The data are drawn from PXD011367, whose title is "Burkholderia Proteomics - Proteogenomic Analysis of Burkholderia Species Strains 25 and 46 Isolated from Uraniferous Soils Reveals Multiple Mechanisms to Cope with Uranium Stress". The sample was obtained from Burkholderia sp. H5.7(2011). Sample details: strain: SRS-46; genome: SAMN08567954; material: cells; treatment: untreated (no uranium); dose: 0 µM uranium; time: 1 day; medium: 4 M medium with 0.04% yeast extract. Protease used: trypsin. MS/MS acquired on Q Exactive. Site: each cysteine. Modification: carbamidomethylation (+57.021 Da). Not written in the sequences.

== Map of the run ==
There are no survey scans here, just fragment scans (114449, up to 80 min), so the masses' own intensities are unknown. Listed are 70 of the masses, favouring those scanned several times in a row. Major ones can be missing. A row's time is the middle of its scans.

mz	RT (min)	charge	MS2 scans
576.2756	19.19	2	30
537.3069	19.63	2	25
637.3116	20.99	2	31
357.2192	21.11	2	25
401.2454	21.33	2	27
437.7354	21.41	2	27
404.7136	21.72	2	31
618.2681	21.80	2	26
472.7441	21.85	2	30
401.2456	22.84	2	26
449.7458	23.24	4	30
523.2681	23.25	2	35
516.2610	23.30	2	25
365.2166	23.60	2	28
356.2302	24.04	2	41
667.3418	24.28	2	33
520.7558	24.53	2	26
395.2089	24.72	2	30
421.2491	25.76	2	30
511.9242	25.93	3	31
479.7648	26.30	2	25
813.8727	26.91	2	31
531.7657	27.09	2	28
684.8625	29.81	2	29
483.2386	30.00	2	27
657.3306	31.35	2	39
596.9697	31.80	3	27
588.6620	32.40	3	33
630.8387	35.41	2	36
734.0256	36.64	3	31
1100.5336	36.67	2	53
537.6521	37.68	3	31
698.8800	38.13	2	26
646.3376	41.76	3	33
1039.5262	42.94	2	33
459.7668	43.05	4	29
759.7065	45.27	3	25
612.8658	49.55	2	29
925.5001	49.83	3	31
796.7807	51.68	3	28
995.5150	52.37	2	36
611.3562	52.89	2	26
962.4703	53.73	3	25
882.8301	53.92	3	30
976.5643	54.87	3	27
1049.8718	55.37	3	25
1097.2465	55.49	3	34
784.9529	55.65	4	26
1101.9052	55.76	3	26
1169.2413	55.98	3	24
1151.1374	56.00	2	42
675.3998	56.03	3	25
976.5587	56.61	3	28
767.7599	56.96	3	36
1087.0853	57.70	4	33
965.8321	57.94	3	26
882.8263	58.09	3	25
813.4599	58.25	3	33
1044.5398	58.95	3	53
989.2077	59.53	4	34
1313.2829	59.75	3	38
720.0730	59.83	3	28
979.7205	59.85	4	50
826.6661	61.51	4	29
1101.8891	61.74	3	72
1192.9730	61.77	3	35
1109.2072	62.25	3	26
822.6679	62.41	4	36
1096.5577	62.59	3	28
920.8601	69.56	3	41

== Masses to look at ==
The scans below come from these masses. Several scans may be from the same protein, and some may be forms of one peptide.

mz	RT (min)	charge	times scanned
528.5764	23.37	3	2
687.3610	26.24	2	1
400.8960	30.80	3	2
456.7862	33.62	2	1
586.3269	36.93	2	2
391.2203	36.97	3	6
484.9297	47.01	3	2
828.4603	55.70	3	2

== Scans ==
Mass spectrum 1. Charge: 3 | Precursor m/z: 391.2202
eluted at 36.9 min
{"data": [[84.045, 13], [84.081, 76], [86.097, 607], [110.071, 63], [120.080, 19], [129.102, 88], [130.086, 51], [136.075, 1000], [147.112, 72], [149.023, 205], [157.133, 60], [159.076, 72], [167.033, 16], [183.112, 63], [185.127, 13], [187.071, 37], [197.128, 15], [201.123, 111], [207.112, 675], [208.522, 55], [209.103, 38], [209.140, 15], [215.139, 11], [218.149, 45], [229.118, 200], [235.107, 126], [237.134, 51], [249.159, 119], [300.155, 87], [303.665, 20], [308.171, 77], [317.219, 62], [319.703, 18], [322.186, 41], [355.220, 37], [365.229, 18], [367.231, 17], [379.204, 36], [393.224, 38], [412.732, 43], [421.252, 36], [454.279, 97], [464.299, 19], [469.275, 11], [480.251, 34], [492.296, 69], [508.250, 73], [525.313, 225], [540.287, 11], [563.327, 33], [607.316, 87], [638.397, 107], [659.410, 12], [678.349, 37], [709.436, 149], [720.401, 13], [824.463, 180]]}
Peak annotations: y1 +K at 147.112, y2 +A at 218.149, y3 +V at 317.219, y4 +H at 454.279, y5 +A at 525.313, y6 +L at 638.397, y6++ at 319.703, y7 +A at 709.436, y7++ at 355.220, y8 +D at 824.463, y8++ at 412.732, y9++ +L at 469.275, b2 +AY at 235.107, y1-H2O at 129.102, y1-NH3 at 130.086, y2-NH3 at 201.123, a2 at 207.112, internal AL-CO at 157.133, internal DA-CO at 159.076, internal AL at 185.127, internal DA at 187.071, internal AH at 209.103, internal HV-CO at 209.140, internal LD at 229.118, internal HV at 237.134, internal LDA at 300.155, internal AHV at 308.171, internal LAH at 322.186, internal ALAH at 393.224, internal LAHV at 421.252, K-NH3 immonium at 84.081, L/I immonium at 86.097, H immonium at 110.071, Y immonium at 136.075
Shortlist:
- AYLDALAHVAK: 99%
Source protein: DUF306 domain-containing protein (WJ33_27410, A0A103RD89, Burkholderia ubonensis)

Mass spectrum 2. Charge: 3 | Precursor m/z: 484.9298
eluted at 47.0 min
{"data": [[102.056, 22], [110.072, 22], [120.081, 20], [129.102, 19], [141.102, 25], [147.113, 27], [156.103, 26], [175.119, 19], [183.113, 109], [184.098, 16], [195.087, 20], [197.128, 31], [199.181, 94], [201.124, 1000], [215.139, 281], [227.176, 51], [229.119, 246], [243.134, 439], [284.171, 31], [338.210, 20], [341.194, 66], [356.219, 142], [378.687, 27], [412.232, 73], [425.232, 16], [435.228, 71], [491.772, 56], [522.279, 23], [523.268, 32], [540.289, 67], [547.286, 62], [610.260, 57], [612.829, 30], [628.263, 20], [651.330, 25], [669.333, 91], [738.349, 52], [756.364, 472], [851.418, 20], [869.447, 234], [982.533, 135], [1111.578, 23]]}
Peak annotations: y1 +K at 147.113, y2 +H at 284.171, y3 +G at 341.194, y4 +A at 412.232, y5 +Q at 540.289, y6 +E at 669.333, y7 +S at 756.364, y7++ at 378.687, y8 +L at 869.447, y8++ at 435.228, y9 +L at 982.533, y9++ at 491.772, y10 +E at 1111.578, y11++ +L at 612.829, b2 +DL at 229.119, y1-H2O at 129.102, y5-NH3 at 523.268, y7-H2O at 738.349, y10-H2O++ at 547.286, a2 at 201.124, internal GH at 195.087, internal LL-CO at 199.181, internal LE-CO at 215.139, internal LL at 227.176, internal LE at 243.134, internal LLE-H2O at 338.210, internal LLE at 356.219, E immonium at 102.056, H immonium at 110.072
Shortlist:
- DLLELLSEQAGHK: 99%
Source protein: UvrABC system protein C (uvrC, A0A8I1ASP4, Burkholderia cepacia)

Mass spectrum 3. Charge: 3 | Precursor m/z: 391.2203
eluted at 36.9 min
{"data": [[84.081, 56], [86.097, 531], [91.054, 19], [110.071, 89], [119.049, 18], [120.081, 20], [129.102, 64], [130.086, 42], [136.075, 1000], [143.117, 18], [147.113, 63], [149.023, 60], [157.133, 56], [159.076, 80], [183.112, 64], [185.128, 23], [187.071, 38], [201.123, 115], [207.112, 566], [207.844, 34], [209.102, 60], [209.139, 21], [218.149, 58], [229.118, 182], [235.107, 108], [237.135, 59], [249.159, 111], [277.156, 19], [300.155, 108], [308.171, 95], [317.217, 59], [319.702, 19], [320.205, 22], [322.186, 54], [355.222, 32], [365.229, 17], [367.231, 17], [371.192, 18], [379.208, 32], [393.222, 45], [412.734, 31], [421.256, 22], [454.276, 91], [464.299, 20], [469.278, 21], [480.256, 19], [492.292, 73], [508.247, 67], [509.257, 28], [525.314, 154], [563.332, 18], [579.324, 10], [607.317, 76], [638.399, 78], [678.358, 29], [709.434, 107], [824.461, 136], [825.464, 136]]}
Same precursor as scan 1 and at about the same time. The peaks in common include that scan's y5, y6, y6++, y7, y7++, y8, y8++ and y9++.
Peak annotations: y1 +K at 147.113, y2 +A at 218.149, y3 +V at 317.217, y4 +H at 454.276, y5 +A at 525.314, y6 +L at 638.399, y6++ at 319.702, y7 +A at 709.434, y7++ at 355.222, y8 +D at 824.461, y8++ at 412.734, y9++ +L at 469.278, b2 +AY at 235.107, y1-H2O at 129.102, y1-NH3 at 130.086, y2-NH3 at 201.123, a2 at 207.112, internal AL-CO at 157.133, internal DA-CO at 159.076, internal AL at 185.128, internal DA at 187.071, internal AH at 209.102, internal HV-CO at 209.139, internal LD at 229.118, internal HV at 237.135, internal YL-CO at 249.159, internal YL at 277.156, internal LDA at 300.155, internal AHV at 308.171, internal LAH at 322.186, internal DALA at 371.192, internal AHVA at 379.208, internal ALAH at 393.222, internal LAHV at 421.256, K-NH3 immonium at 84.081, L/I immonium at 86.097, H immonium at 110.071, Y immonium at 136.075, y8 isotope at 825.464
Shortlist:
- AYLDALAHVAK: 99%
Source protein: DUF306 domain-containing protein (WJ33_27410, A0A103RD89, Burkholderia ubonensis)

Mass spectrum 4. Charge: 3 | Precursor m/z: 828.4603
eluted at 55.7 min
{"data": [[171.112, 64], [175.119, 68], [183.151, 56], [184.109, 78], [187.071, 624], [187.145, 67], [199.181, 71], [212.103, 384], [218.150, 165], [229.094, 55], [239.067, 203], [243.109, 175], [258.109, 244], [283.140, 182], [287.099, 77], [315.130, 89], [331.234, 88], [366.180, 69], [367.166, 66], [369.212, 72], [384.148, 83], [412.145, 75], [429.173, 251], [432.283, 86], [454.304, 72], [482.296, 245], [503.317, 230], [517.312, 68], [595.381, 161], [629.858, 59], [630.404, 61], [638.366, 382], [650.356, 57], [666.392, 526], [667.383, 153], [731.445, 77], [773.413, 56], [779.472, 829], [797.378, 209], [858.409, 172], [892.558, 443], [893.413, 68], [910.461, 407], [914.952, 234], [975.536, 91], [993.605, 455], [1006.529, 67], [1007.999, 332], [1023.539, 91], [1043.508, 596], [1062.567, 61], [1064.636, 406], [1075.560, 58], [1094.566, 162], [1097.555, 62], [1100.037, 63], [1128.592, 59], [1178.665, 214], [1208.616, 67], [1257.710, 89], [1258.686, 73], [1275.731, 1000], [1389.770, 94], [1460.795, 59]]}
Peak annotations: y2 +AK at 218.150, y3 +L at 331.234, y4 +T at 432.283, y5 +A at 503.317, y6 +Y at 666.392, y7 +L at 779.472, y8 +I at 892.558, y9 +T at 993.605, y10 +A at 1064.636, y11 +N at 1178.665, y12 +P at 1275.731, y12++ at 638.366, y13 +N at 1389.770, y14 +A at 1460.795, b2 +DA at 187.071, b3 +A at 258.109, b4 +G at 315.130, b5 +N at 429.173, b9 at 797.378, b10 +L at 910.461, b11 +L at 1023.539, b12 +A at 1094.566, b13 +N at 1208.616, y12-H2O at 1257.710, y12-NH3 at 1258.686, y12-NH3++ at 629.858, b5-NH3 at 412.145, b11-NH3 at 1006.529, internal GL at 171.112, internal NP-CO at 184.109, internal NP at 212.103, internal AGN at 243.109, internal ANP at 283.140, internal PTGL at 369.212, internal PTGLL at 482.296, internal PTGLLL at 595.381
Shortlist:
- DAAGNPTGLLLANPNATILYATLAK: 99%
Source protein: Amidohydrolase (JAO13_09520, A0A8I1AH97, Burkholderia cepacia)

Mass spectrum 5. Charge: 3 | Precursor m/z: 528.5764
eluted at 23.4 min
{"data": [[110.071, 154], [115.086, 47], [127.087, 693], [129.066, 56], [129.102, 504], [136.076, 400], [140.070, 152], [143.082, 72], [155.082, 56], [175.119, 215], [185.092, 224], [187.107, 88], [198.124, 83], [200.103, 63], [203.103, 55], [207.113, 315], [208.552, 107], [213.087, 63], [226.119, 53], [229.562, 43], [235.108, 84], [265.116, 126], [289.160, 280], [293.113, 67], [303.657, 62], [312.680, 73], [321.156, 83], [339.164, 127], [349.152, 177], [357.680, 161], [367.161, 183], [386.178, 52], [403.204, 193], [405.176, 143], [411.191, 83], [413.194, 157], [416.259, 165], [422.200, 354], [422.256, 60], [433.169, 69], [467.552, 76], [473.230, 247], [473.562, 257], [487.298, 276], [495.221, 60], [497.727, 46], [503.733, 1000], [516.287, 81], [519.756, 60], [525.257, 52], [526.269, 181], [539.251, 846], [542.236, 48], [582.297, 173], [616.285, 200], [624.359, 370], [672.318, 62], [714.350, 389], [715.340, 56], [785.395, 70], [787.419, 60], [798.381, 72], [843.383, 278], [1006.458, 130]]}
Peak annotations: y1 +R at 175.119, y2 +N at 289.160, b8 at 843.383, b9 +Y at 1006.458, y7-NH3++ at 411.191, Y immonium at 136.076
Shortlist:
- WGTAQMAPYAM(ox)ANR: 60%
- WGTAQM(ox)APYAMANR: 30%
The peaks do not settle the modification site.
Source protein: Polyketide synthase (WK57_20320, A0AA40R7G8, Burkholderia ubonensis)

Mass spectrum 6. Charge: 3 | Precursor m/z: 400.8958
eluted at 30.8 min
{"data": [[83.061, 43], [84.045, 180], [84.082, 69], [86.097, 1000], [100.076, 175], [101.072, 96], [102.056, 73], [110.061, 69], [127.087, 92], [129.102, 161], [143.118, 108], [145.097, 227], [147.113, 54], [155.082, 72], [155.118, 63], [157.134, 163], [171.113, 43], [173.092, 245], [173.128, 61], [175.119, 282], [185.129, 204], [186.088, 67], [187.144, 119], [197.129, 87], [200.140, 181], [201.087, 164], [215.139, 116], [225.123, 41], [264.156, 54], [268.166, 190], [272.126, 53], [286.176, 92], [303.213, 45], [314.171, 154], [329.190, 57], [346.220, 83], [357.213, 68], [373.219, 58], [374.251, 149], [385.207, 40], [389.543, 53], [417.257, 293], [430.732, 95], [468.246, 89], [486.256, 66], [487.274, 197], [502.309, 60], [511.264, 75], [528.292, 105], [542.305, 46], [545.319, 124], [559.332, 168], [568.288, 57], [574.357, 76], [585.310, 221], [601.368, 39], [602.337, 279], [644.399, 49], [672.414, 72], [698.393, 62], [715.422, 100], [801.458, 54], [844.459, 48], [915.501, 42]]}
Peak annotations: y1 +R at 175.119, y6++ at 373.219, y7++ +D at 430.732, y8++ +L at 487.274, a2 at 200.140, internal TAL-H2O at 268.166, internal TAL at 286.176, E-H2O immonium at 84.045, L/I immonium at 86.097, E immonium at 102.056
Shortlist:
- NLLDRETALR: 90%
Source protein: Amidohydrolase (JAO13_09520, A0A8I1AH97, Burkholderia cepacia)

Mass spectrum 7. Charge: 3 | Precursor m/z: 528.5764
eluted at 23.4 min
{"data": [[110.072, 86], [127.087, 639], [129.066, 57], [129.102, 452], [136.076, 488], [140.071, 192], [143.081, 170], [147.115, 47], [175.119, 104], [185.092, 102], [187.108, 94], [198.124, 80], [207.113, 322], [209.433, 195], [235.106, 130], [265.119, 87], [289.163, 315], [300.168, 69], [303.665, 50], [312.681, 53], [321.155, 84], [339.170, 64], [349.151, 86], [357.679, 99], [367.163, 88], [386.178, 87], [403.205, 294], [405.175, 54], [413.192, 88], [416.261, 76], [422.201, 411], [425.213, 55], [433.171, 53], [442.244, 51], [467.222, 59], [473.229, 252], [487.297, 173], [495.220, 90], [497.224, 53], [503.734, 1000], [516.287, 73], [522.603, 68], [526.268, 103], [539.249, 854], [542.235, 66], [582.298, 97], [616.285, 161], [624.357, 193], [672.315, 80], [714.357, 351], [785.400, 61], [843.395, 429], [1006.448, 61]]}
Peak annotations: y1 +R at 175.119, y2 +N at 289.163, b8 at 843.395, b9 +Y at 1006.448, Y immonium at 136.076
Shortlist:
- WGTAQMAPYAM(ox)ANR: 40%
- WGTAQM(ox)APYAMANR: 20%
- EADHVM(ox)PGDEAGLAR: 10%
Source protein: Polyketide synthase (WK57_20320, A0AA40R7G8, Burkholderia ubonensis), if the peptide is right

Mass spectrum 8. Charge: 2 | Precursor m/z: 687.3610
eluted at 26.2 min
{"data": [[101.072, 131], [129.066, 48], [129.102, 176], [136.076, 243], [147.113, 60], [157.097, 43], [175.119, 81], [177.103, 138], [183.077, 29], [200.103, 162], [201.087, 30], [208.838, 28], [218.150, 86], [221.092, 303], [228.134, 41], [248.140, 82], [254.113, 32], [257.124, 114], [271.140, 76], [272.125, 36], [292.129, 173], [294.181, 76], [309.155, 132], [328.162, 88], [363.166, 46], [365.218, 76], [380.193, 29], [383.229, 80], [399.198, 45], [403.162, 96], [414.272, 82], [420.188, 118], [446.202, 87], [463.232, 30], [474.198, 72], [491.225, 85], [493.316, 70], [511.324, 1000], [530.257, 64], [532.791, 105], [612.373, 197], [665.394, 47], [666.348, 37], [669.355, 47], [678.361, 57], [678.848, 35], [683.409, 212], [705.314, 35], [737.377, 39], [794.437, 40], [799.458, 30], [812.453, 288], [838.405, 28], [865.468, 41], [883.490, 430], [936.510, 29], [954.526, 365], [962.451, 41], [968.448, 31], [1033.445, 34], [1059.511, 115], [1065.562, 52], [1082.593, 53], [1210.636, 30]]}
Peak annotations: y1 +K at 147.113, y2 +A at 218.150, y4 +PV at 414.272, y5 +P at 511.324, y6 +T at 612.373, y7 +A at 683.409, y8 +E at 812.453, y9 +A at 883.490, y10 +A at 954.526, y11 +Q at 1082.593, y13 +GA at 1210.636, b2 +YG at 221.092, b3 +A at 292.129, b4 +Q at 420.188, b5 +A at 491.225, y1-H2O at 129.102, y7-H2O at 665.394, y8-H2O at 794.437, y10-H2O at 936.510, y11-NH3 at 1065.562, y11-H2O++ at 532.791, b4-NH3 at 403.162, b5-NH3 at 474.198, a5 at 463.232, precursor-NH3++ at 678.848, internal GA at 129.066, internal AE-H2O at 183.077, internal AQ at 200.103, internal AE at 201.087, internal AAE-H2O at 254.113, internal GAQ at 257.124, internal AQA at 271.140, internal AAE at 272.125, internal PPV at 294.181, internal GAQA at 328.162, internal PPVA at 365.218, Q immonium at 101.072, Y immonium at 136.076
Shortlist:
- YGAQAAEATPPVAK: 99%
Source protein: Amidohydrolase (JAO13_09520, A0A8I1AH97, Burkholderia cepacia)

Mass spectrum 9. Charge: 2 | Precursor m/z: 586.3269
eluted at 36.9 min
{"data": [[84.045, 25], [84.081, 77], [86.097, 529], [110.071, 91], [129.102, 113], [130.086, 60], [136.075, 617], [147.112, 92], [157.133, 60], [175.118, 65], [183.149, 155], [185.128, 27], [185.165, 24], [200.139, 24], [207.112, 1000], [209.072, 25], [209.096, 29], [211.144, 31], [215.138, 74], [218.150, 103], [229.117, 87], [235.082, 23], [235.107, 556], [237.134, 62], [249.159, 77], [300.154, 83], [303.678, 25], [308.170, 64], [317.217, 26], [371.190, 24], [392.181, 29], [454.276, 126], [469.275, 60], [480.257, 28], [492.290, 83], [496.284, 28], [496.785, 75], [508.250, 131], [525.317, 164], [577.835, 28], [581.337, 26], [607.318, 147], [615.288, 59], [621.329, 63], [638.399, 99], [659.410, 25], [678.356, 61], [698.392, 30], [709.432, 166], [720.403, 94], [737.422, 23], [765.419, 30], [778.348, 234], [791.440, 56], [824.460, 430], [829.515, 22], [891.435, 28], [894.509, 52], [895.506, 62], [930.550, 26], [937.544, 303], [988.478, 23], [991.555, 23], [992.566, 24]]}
Same neutral mass as scan 3, in a different charge state and at about the same time. Shared peaks include that scan's y2, y3, y4, y5, y6, y7, y8 and y9++.
Peak annotations: y1 +K at 147.112, y2 +A at 218.150, y3 +V at 317.217, y4 +H at 454.276, y5 +A at 525.317, y6 +L at 638.399, y7 +A at 709.432, y8 +D at 824.460, y9 +L at 937.544, y9++ at 469.275, b2 +AY at 235.107, y1-H2O at 129.102, y1-NH3 at 130.086, y2-H2O at 200.139, a2 at 207.112, internal AL-CO at 157.133, internal AL at 185.128, internal LD at 229.117, internal HV at 237.134, internal LDA at 300.154, internal AHV at 308.170, internal DALA at 371.190, internal YLD at 392.181, K-NH3 immonium at 84.081, L/I immonium at 86.097, H immonium at 110.071, Y immonium at 136.075
Shortlist:
- AYLDALAHVAK: 99%
Source protein: DUF306 domain-containing protein (WJ33_27410, A0A103RD89, Burkholderia ubonensis)

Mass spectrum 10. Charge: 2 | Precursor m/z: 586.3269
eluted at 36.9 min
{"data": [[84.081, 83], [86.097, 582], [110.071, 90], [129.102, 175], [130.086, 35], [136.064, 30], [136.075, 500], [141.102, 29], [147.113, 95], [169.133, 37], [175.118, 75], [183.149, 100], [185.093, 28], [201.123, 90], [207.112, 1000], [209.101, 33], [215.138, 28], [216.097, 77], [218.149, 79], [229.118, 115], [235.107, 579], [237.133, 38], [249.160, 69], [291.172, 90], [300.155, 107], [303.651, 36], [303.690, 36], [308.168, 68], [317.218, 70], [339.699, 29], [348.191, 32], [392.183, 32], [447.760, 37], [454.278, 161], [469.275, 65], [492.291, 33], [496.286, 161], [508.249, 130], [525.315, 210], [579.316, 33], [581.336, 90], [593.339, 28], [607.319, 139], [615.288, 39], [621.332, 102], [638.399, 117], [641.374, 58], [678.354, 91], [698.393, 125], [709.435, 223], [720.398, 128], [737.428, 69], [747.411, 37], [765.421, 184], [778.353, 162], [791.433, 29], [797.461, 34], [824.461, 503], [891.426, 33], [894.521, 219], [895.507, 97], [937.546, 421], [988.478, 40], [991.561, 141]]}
The same precursor as scan 9 and at about the same time. Recurring here: that scan's y3, y4, y5, y6, y7, y8, y9 and y9++.
Peak annotations: y1 +K at 147.113, y2 +A at 218.149, y3 +V at 317.218, y4 +H at 454.278, y5 +A at 525.315, y6 +L at 638.399, y7 +A at 709.435, y8 +D at 824.461, y9 +L at 937.546, y9++ at 469.275, b2 +AY at 235.107, b3 +L at 348.191, y1-H2O at 129.102, y1-NH3 at 130.086, y2-NH3 at 201.123, a2 at 207.112, internal AH at 209.101, internal LD at 229.118, internal HV at 237.133, internal LDA at 300.155, internal YLD at 392.183, K-NH3 immonium at 84.081, L/I immonium at 86.097, H immonium at 110.071, Y immonium at 136.075
Shortlist:
- AYLDALAHVAK: 99%
Source protein: DUF306 domain-containing protein (WJ33_27410, A0A103RD89, Burkholderia ubonensis)

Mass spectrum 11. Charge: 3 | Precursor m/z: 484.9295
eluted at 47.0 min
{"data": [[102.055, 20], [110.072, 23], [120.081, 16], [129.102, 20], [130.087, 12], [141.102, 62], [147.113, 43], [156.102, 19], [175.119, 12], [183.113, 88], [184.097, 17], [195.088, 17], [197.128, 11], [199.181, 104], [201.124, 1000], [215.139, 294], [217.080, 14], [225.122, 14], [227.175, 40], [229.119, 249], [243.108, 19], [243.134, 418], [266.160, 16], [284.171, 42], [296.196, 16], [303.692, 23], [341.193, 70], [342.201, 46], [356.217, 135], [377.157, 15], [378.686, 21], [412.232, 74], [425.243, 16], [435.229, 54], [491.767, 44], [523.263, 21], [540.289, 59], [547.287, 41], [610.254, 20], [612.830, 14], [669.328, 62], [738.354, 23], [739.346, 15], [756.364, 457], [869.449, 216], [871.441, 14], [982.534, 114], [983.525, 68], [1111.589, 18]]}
The same precursor as scan 2 and at about the same time. Recurring here: scan 2's y6, y7, y7++, y8, y8++, y9, y9++ and y11++.
Peak annotations: y1 +K at 147.113, y2 +H at 284.171, y3 +G at 341.193, y4 +A at 412.232, y5 +Q at 540.289, y6 +E at 669.328, y7 +S at 756.364, y7++ at 378.686, y8 +L at 869.449, y8++ at 435.229, y9 +L at 982.534, y9++ at 491.767, y11++ +LE at 612.830, b2 +DL at 229.119, b3 +L at 342.201, y1-H2O at 129.102, y1-NH3 at 130.087, y2-H2O at 266.160, y5-NH3 at 523.263, y7-H2O at 738.354, y7-NH3 at 739.346, y10-H2O++ at 547.287, a2 at 201.124, internal GH at 195.088, internal LL-CO at 199.181, internal LE-CO at 215.139, internal SE at 217.080, internal LE-H2O at 225.122, internal LL at 227.175, internal LE at 243.134, internal LLE at 356.217, E immonium at 102.055, H immonium at 110.072
Shortlist:
- DLLELLSEQAGHK: 99%
Source protein: UvrABC system protein C (uvrC, A0A8I1ASP4, Burkholderia cepacia)

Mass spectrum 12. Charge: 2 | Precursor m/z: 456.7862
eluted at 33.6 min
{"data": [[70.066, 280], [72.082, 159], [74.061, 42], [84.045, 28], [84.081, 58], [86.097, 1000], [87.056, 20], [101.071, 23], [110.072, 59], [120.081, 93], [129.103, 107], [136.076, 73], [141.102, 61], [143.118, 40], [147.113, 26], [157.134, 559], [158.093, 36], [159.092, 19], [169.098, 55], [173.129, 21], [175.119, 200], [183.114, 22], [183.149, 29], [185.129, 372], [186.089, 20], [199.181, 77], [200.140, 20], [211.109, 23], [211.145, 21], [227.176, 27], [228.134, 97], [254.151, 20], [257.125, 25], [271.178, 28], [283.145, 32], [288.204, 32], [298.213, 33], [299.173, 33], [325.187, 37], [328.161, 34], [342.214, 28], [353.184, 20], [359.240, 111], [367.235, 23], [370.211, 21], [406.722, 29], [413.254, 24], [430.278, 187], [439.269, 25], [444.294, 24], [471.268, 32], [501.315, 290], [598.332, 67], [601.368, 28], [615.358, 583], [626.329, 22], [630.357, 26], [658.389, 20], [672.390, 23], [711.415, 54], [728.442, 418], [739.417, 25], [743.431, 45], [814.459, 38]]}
Peak annotations: y1 +R at 175.119, y2 +L at 288.204, y3 +A at 359.240, y4 +A at 430.278, y5 +A at 501.315, y6 +N at 615.358, y7 +L at 728.442, b2 +AL at 185.129, b3 +L at 298.213, y1-NH3 at 158.093, y2-NH3 at 271.178, y3-NH3 at 342.214, y4-NH3 at 413.254, y6-NH3 at 598.332, y7-NH3 at 711.415, a2 at 157.134, internal NA at 186.089, internal LL-CO at 199.181, internal LN-CO at 200.140, internal LL at 227.176, internal LN at 228.134, internal NAA at 257.125, internal LNA at 299.173, internal NAAA at 328.161, internal LNAA at 370.211, L/I immonium at 86.097, N immonium at 87.056
Shortlist:
- ALLNAAALR: 99%
Source protein: Amidohydrolase (JAO13_09520, A0A8I1AH97, Burkholderia cepacia)

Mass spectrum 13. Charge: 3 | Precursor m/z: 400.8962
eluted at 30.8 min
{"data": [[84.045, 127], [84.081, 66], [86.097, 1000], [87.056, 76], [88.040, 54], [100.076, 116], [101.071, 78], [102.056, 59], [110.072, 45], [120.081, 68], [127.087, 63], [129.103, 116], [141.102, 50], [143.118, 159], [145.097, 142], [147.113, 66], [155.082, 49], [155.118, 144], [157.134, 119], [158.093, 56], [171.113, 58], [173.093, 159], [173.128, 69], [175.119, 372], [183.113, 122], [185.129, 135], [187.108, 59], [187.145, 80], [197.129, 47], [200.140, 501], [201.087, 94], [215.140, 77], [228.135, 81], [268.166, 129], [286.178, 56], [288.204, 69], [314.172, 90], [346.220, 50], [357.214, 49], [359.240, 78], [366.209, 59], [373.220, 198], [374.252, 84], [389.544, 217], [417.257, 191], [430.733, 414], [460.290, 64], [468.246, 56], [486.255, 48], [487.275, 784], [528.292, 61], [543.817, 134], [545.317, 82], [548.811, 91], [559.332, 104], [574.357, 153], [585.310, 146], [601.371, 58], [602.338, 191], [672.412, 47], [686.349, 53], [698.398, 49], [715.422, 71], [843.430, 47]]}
Same precursor as scan 6 and at about the same time. Recurring here: that scan's y1, y6++, y7++ and y8++.
Peak annotations: y1 +R at 175.119, y2 +L at 288.204, y3 +A at 359.240, y4 +T at 460.290, y6++ +RE at 373.220, y7++ +D at 430.733, y8++ +L at 487.275, y9++ +L at 543.817, b2 +NL at 228.135, y1-NH3 at 158.093, y7-NH3 at 843.430, a1 at 87.056, a2 at 200.140, internal TA-CO at 145.097, internal TA-H2O at 155.082, internal AL-CO at 157.134, internal TA at 173.093, internal AL at 185.129, internal TAL-H2O at 268.166, internal TAL at 286.178, E-H2O immonium at 84.045, L/I immonium at 86.097, D immonium at 88.040, E immonium at 102.056
Shortlist:
- NLLDRETALR: 99%
Source protein: Amidohydrolase (JAO13_09520, A0A8I1AH97, Burkholderia cepacia)

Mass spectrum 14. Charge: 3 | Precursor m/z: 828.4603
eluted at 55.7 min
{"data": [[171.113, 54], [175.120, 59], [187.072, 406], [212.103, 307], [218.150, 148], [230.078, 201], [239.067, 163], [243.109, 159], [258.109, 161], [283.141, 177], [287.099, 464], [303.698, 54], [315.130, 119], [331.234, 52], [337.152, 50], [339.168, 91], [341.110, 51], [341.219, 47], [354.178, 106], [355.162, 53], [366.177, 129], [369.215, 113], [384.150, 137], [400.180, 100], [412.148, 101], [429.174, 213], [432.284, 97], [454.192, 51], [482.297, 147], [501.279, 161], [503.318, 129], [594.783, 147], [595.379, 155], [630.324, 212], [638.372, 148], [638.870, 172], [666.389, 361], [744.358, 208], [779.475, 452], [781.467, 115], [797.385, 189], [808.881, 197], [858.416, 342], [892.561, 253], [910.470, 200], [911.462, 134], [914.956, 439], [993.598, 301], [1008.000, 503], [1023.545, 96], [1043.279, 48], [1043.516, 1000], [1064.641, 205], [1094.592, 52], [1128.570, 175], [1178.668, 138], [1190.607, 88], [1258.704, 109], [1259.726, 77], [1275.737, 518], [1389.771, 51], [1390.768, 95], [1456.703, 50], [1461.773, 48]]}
The same precursor as scan 4 and at about the same time. Recurring here: that scan's y7, y8, y9, y10, y11, y12, y12++ and y13.
Peak annotations: y2 +AK at 218.150, y3 +L at 331.234, y4 +T at 432.284, y5 +A at 503.318, y6 +Y at 666.389, y7 +L at 779.475, y8 +I at 892.561, y9 +T at 993.598, y10 +A at 1064.641, y11 +N at 1178.668, y12 +P at 1275.737, y12++ at 638.372, y13 +N at 1389.771, b2 +DA at 187.072, b3 +A at 258.109, b4 +G at 315.130, b5 +N at 429.174, b9 at 797.385, b10 +L at 910.470, b11 +L at 1023.545, b12 +A at 1094.592, y12-NH3 at 1258.704, b5-NH3 at 412.148, b13-H2O at 1190.607, internal AGN at 243.109, internal ANP at 283.141, internal PTGL at 369.215, internal PTGLL at 482.297, internal PTGLLL at 595.379, y12++ isotope at 638.870
Shortlist:
- DAAGNPTGLLLANPNATILYATLAK: 99%
Source protein: Amidohydrolase (JAO13_09520, A0A8I1AH97, Burkholderia cepacia)

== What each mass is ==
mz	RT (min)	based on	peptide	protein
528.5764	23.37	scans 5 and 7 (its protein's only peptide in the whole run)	WGTAQMAPYAM(ox)ANR (site uncertain)	Polyketide synthase (A0AA40R7G8) (rests on one peptide)
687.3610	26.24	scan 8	YGAQAAEATPPVAK	Amidohydrolase (A0A8I1AH97)
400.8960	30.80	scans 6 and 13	NLLDRETALR	Amidohydrolase (A0A8I1AH97)
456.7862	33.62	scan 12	ALLNAAALR	Amidohydrolase (A0A8I1AH97)
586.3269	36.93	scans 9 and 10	AYLDALAHVAK	DUF306 domain-containing protein (A0A103RD89)
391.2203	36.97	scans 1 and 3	AYLDALAHVAK	DUF306 domain-containing protein (A0A103RD89)
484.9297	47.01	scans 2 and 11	DLLELLSEQAGHK	uvrC
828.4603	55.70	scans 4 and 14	DAAGNPTGLLLANPNATILYATLAK	Amidohydrolase (A0A8I1AH97)

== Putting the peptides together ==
- Scans 4, 6, 8, 12, 13 and 14: 4 peptides of Amidohydrolase (JAO13_09520, A0A8I1AH97, Burkholderia cepacia). These scans cover residues 154-162, 181-205, 414-427 and 472-481 of its 630 residues.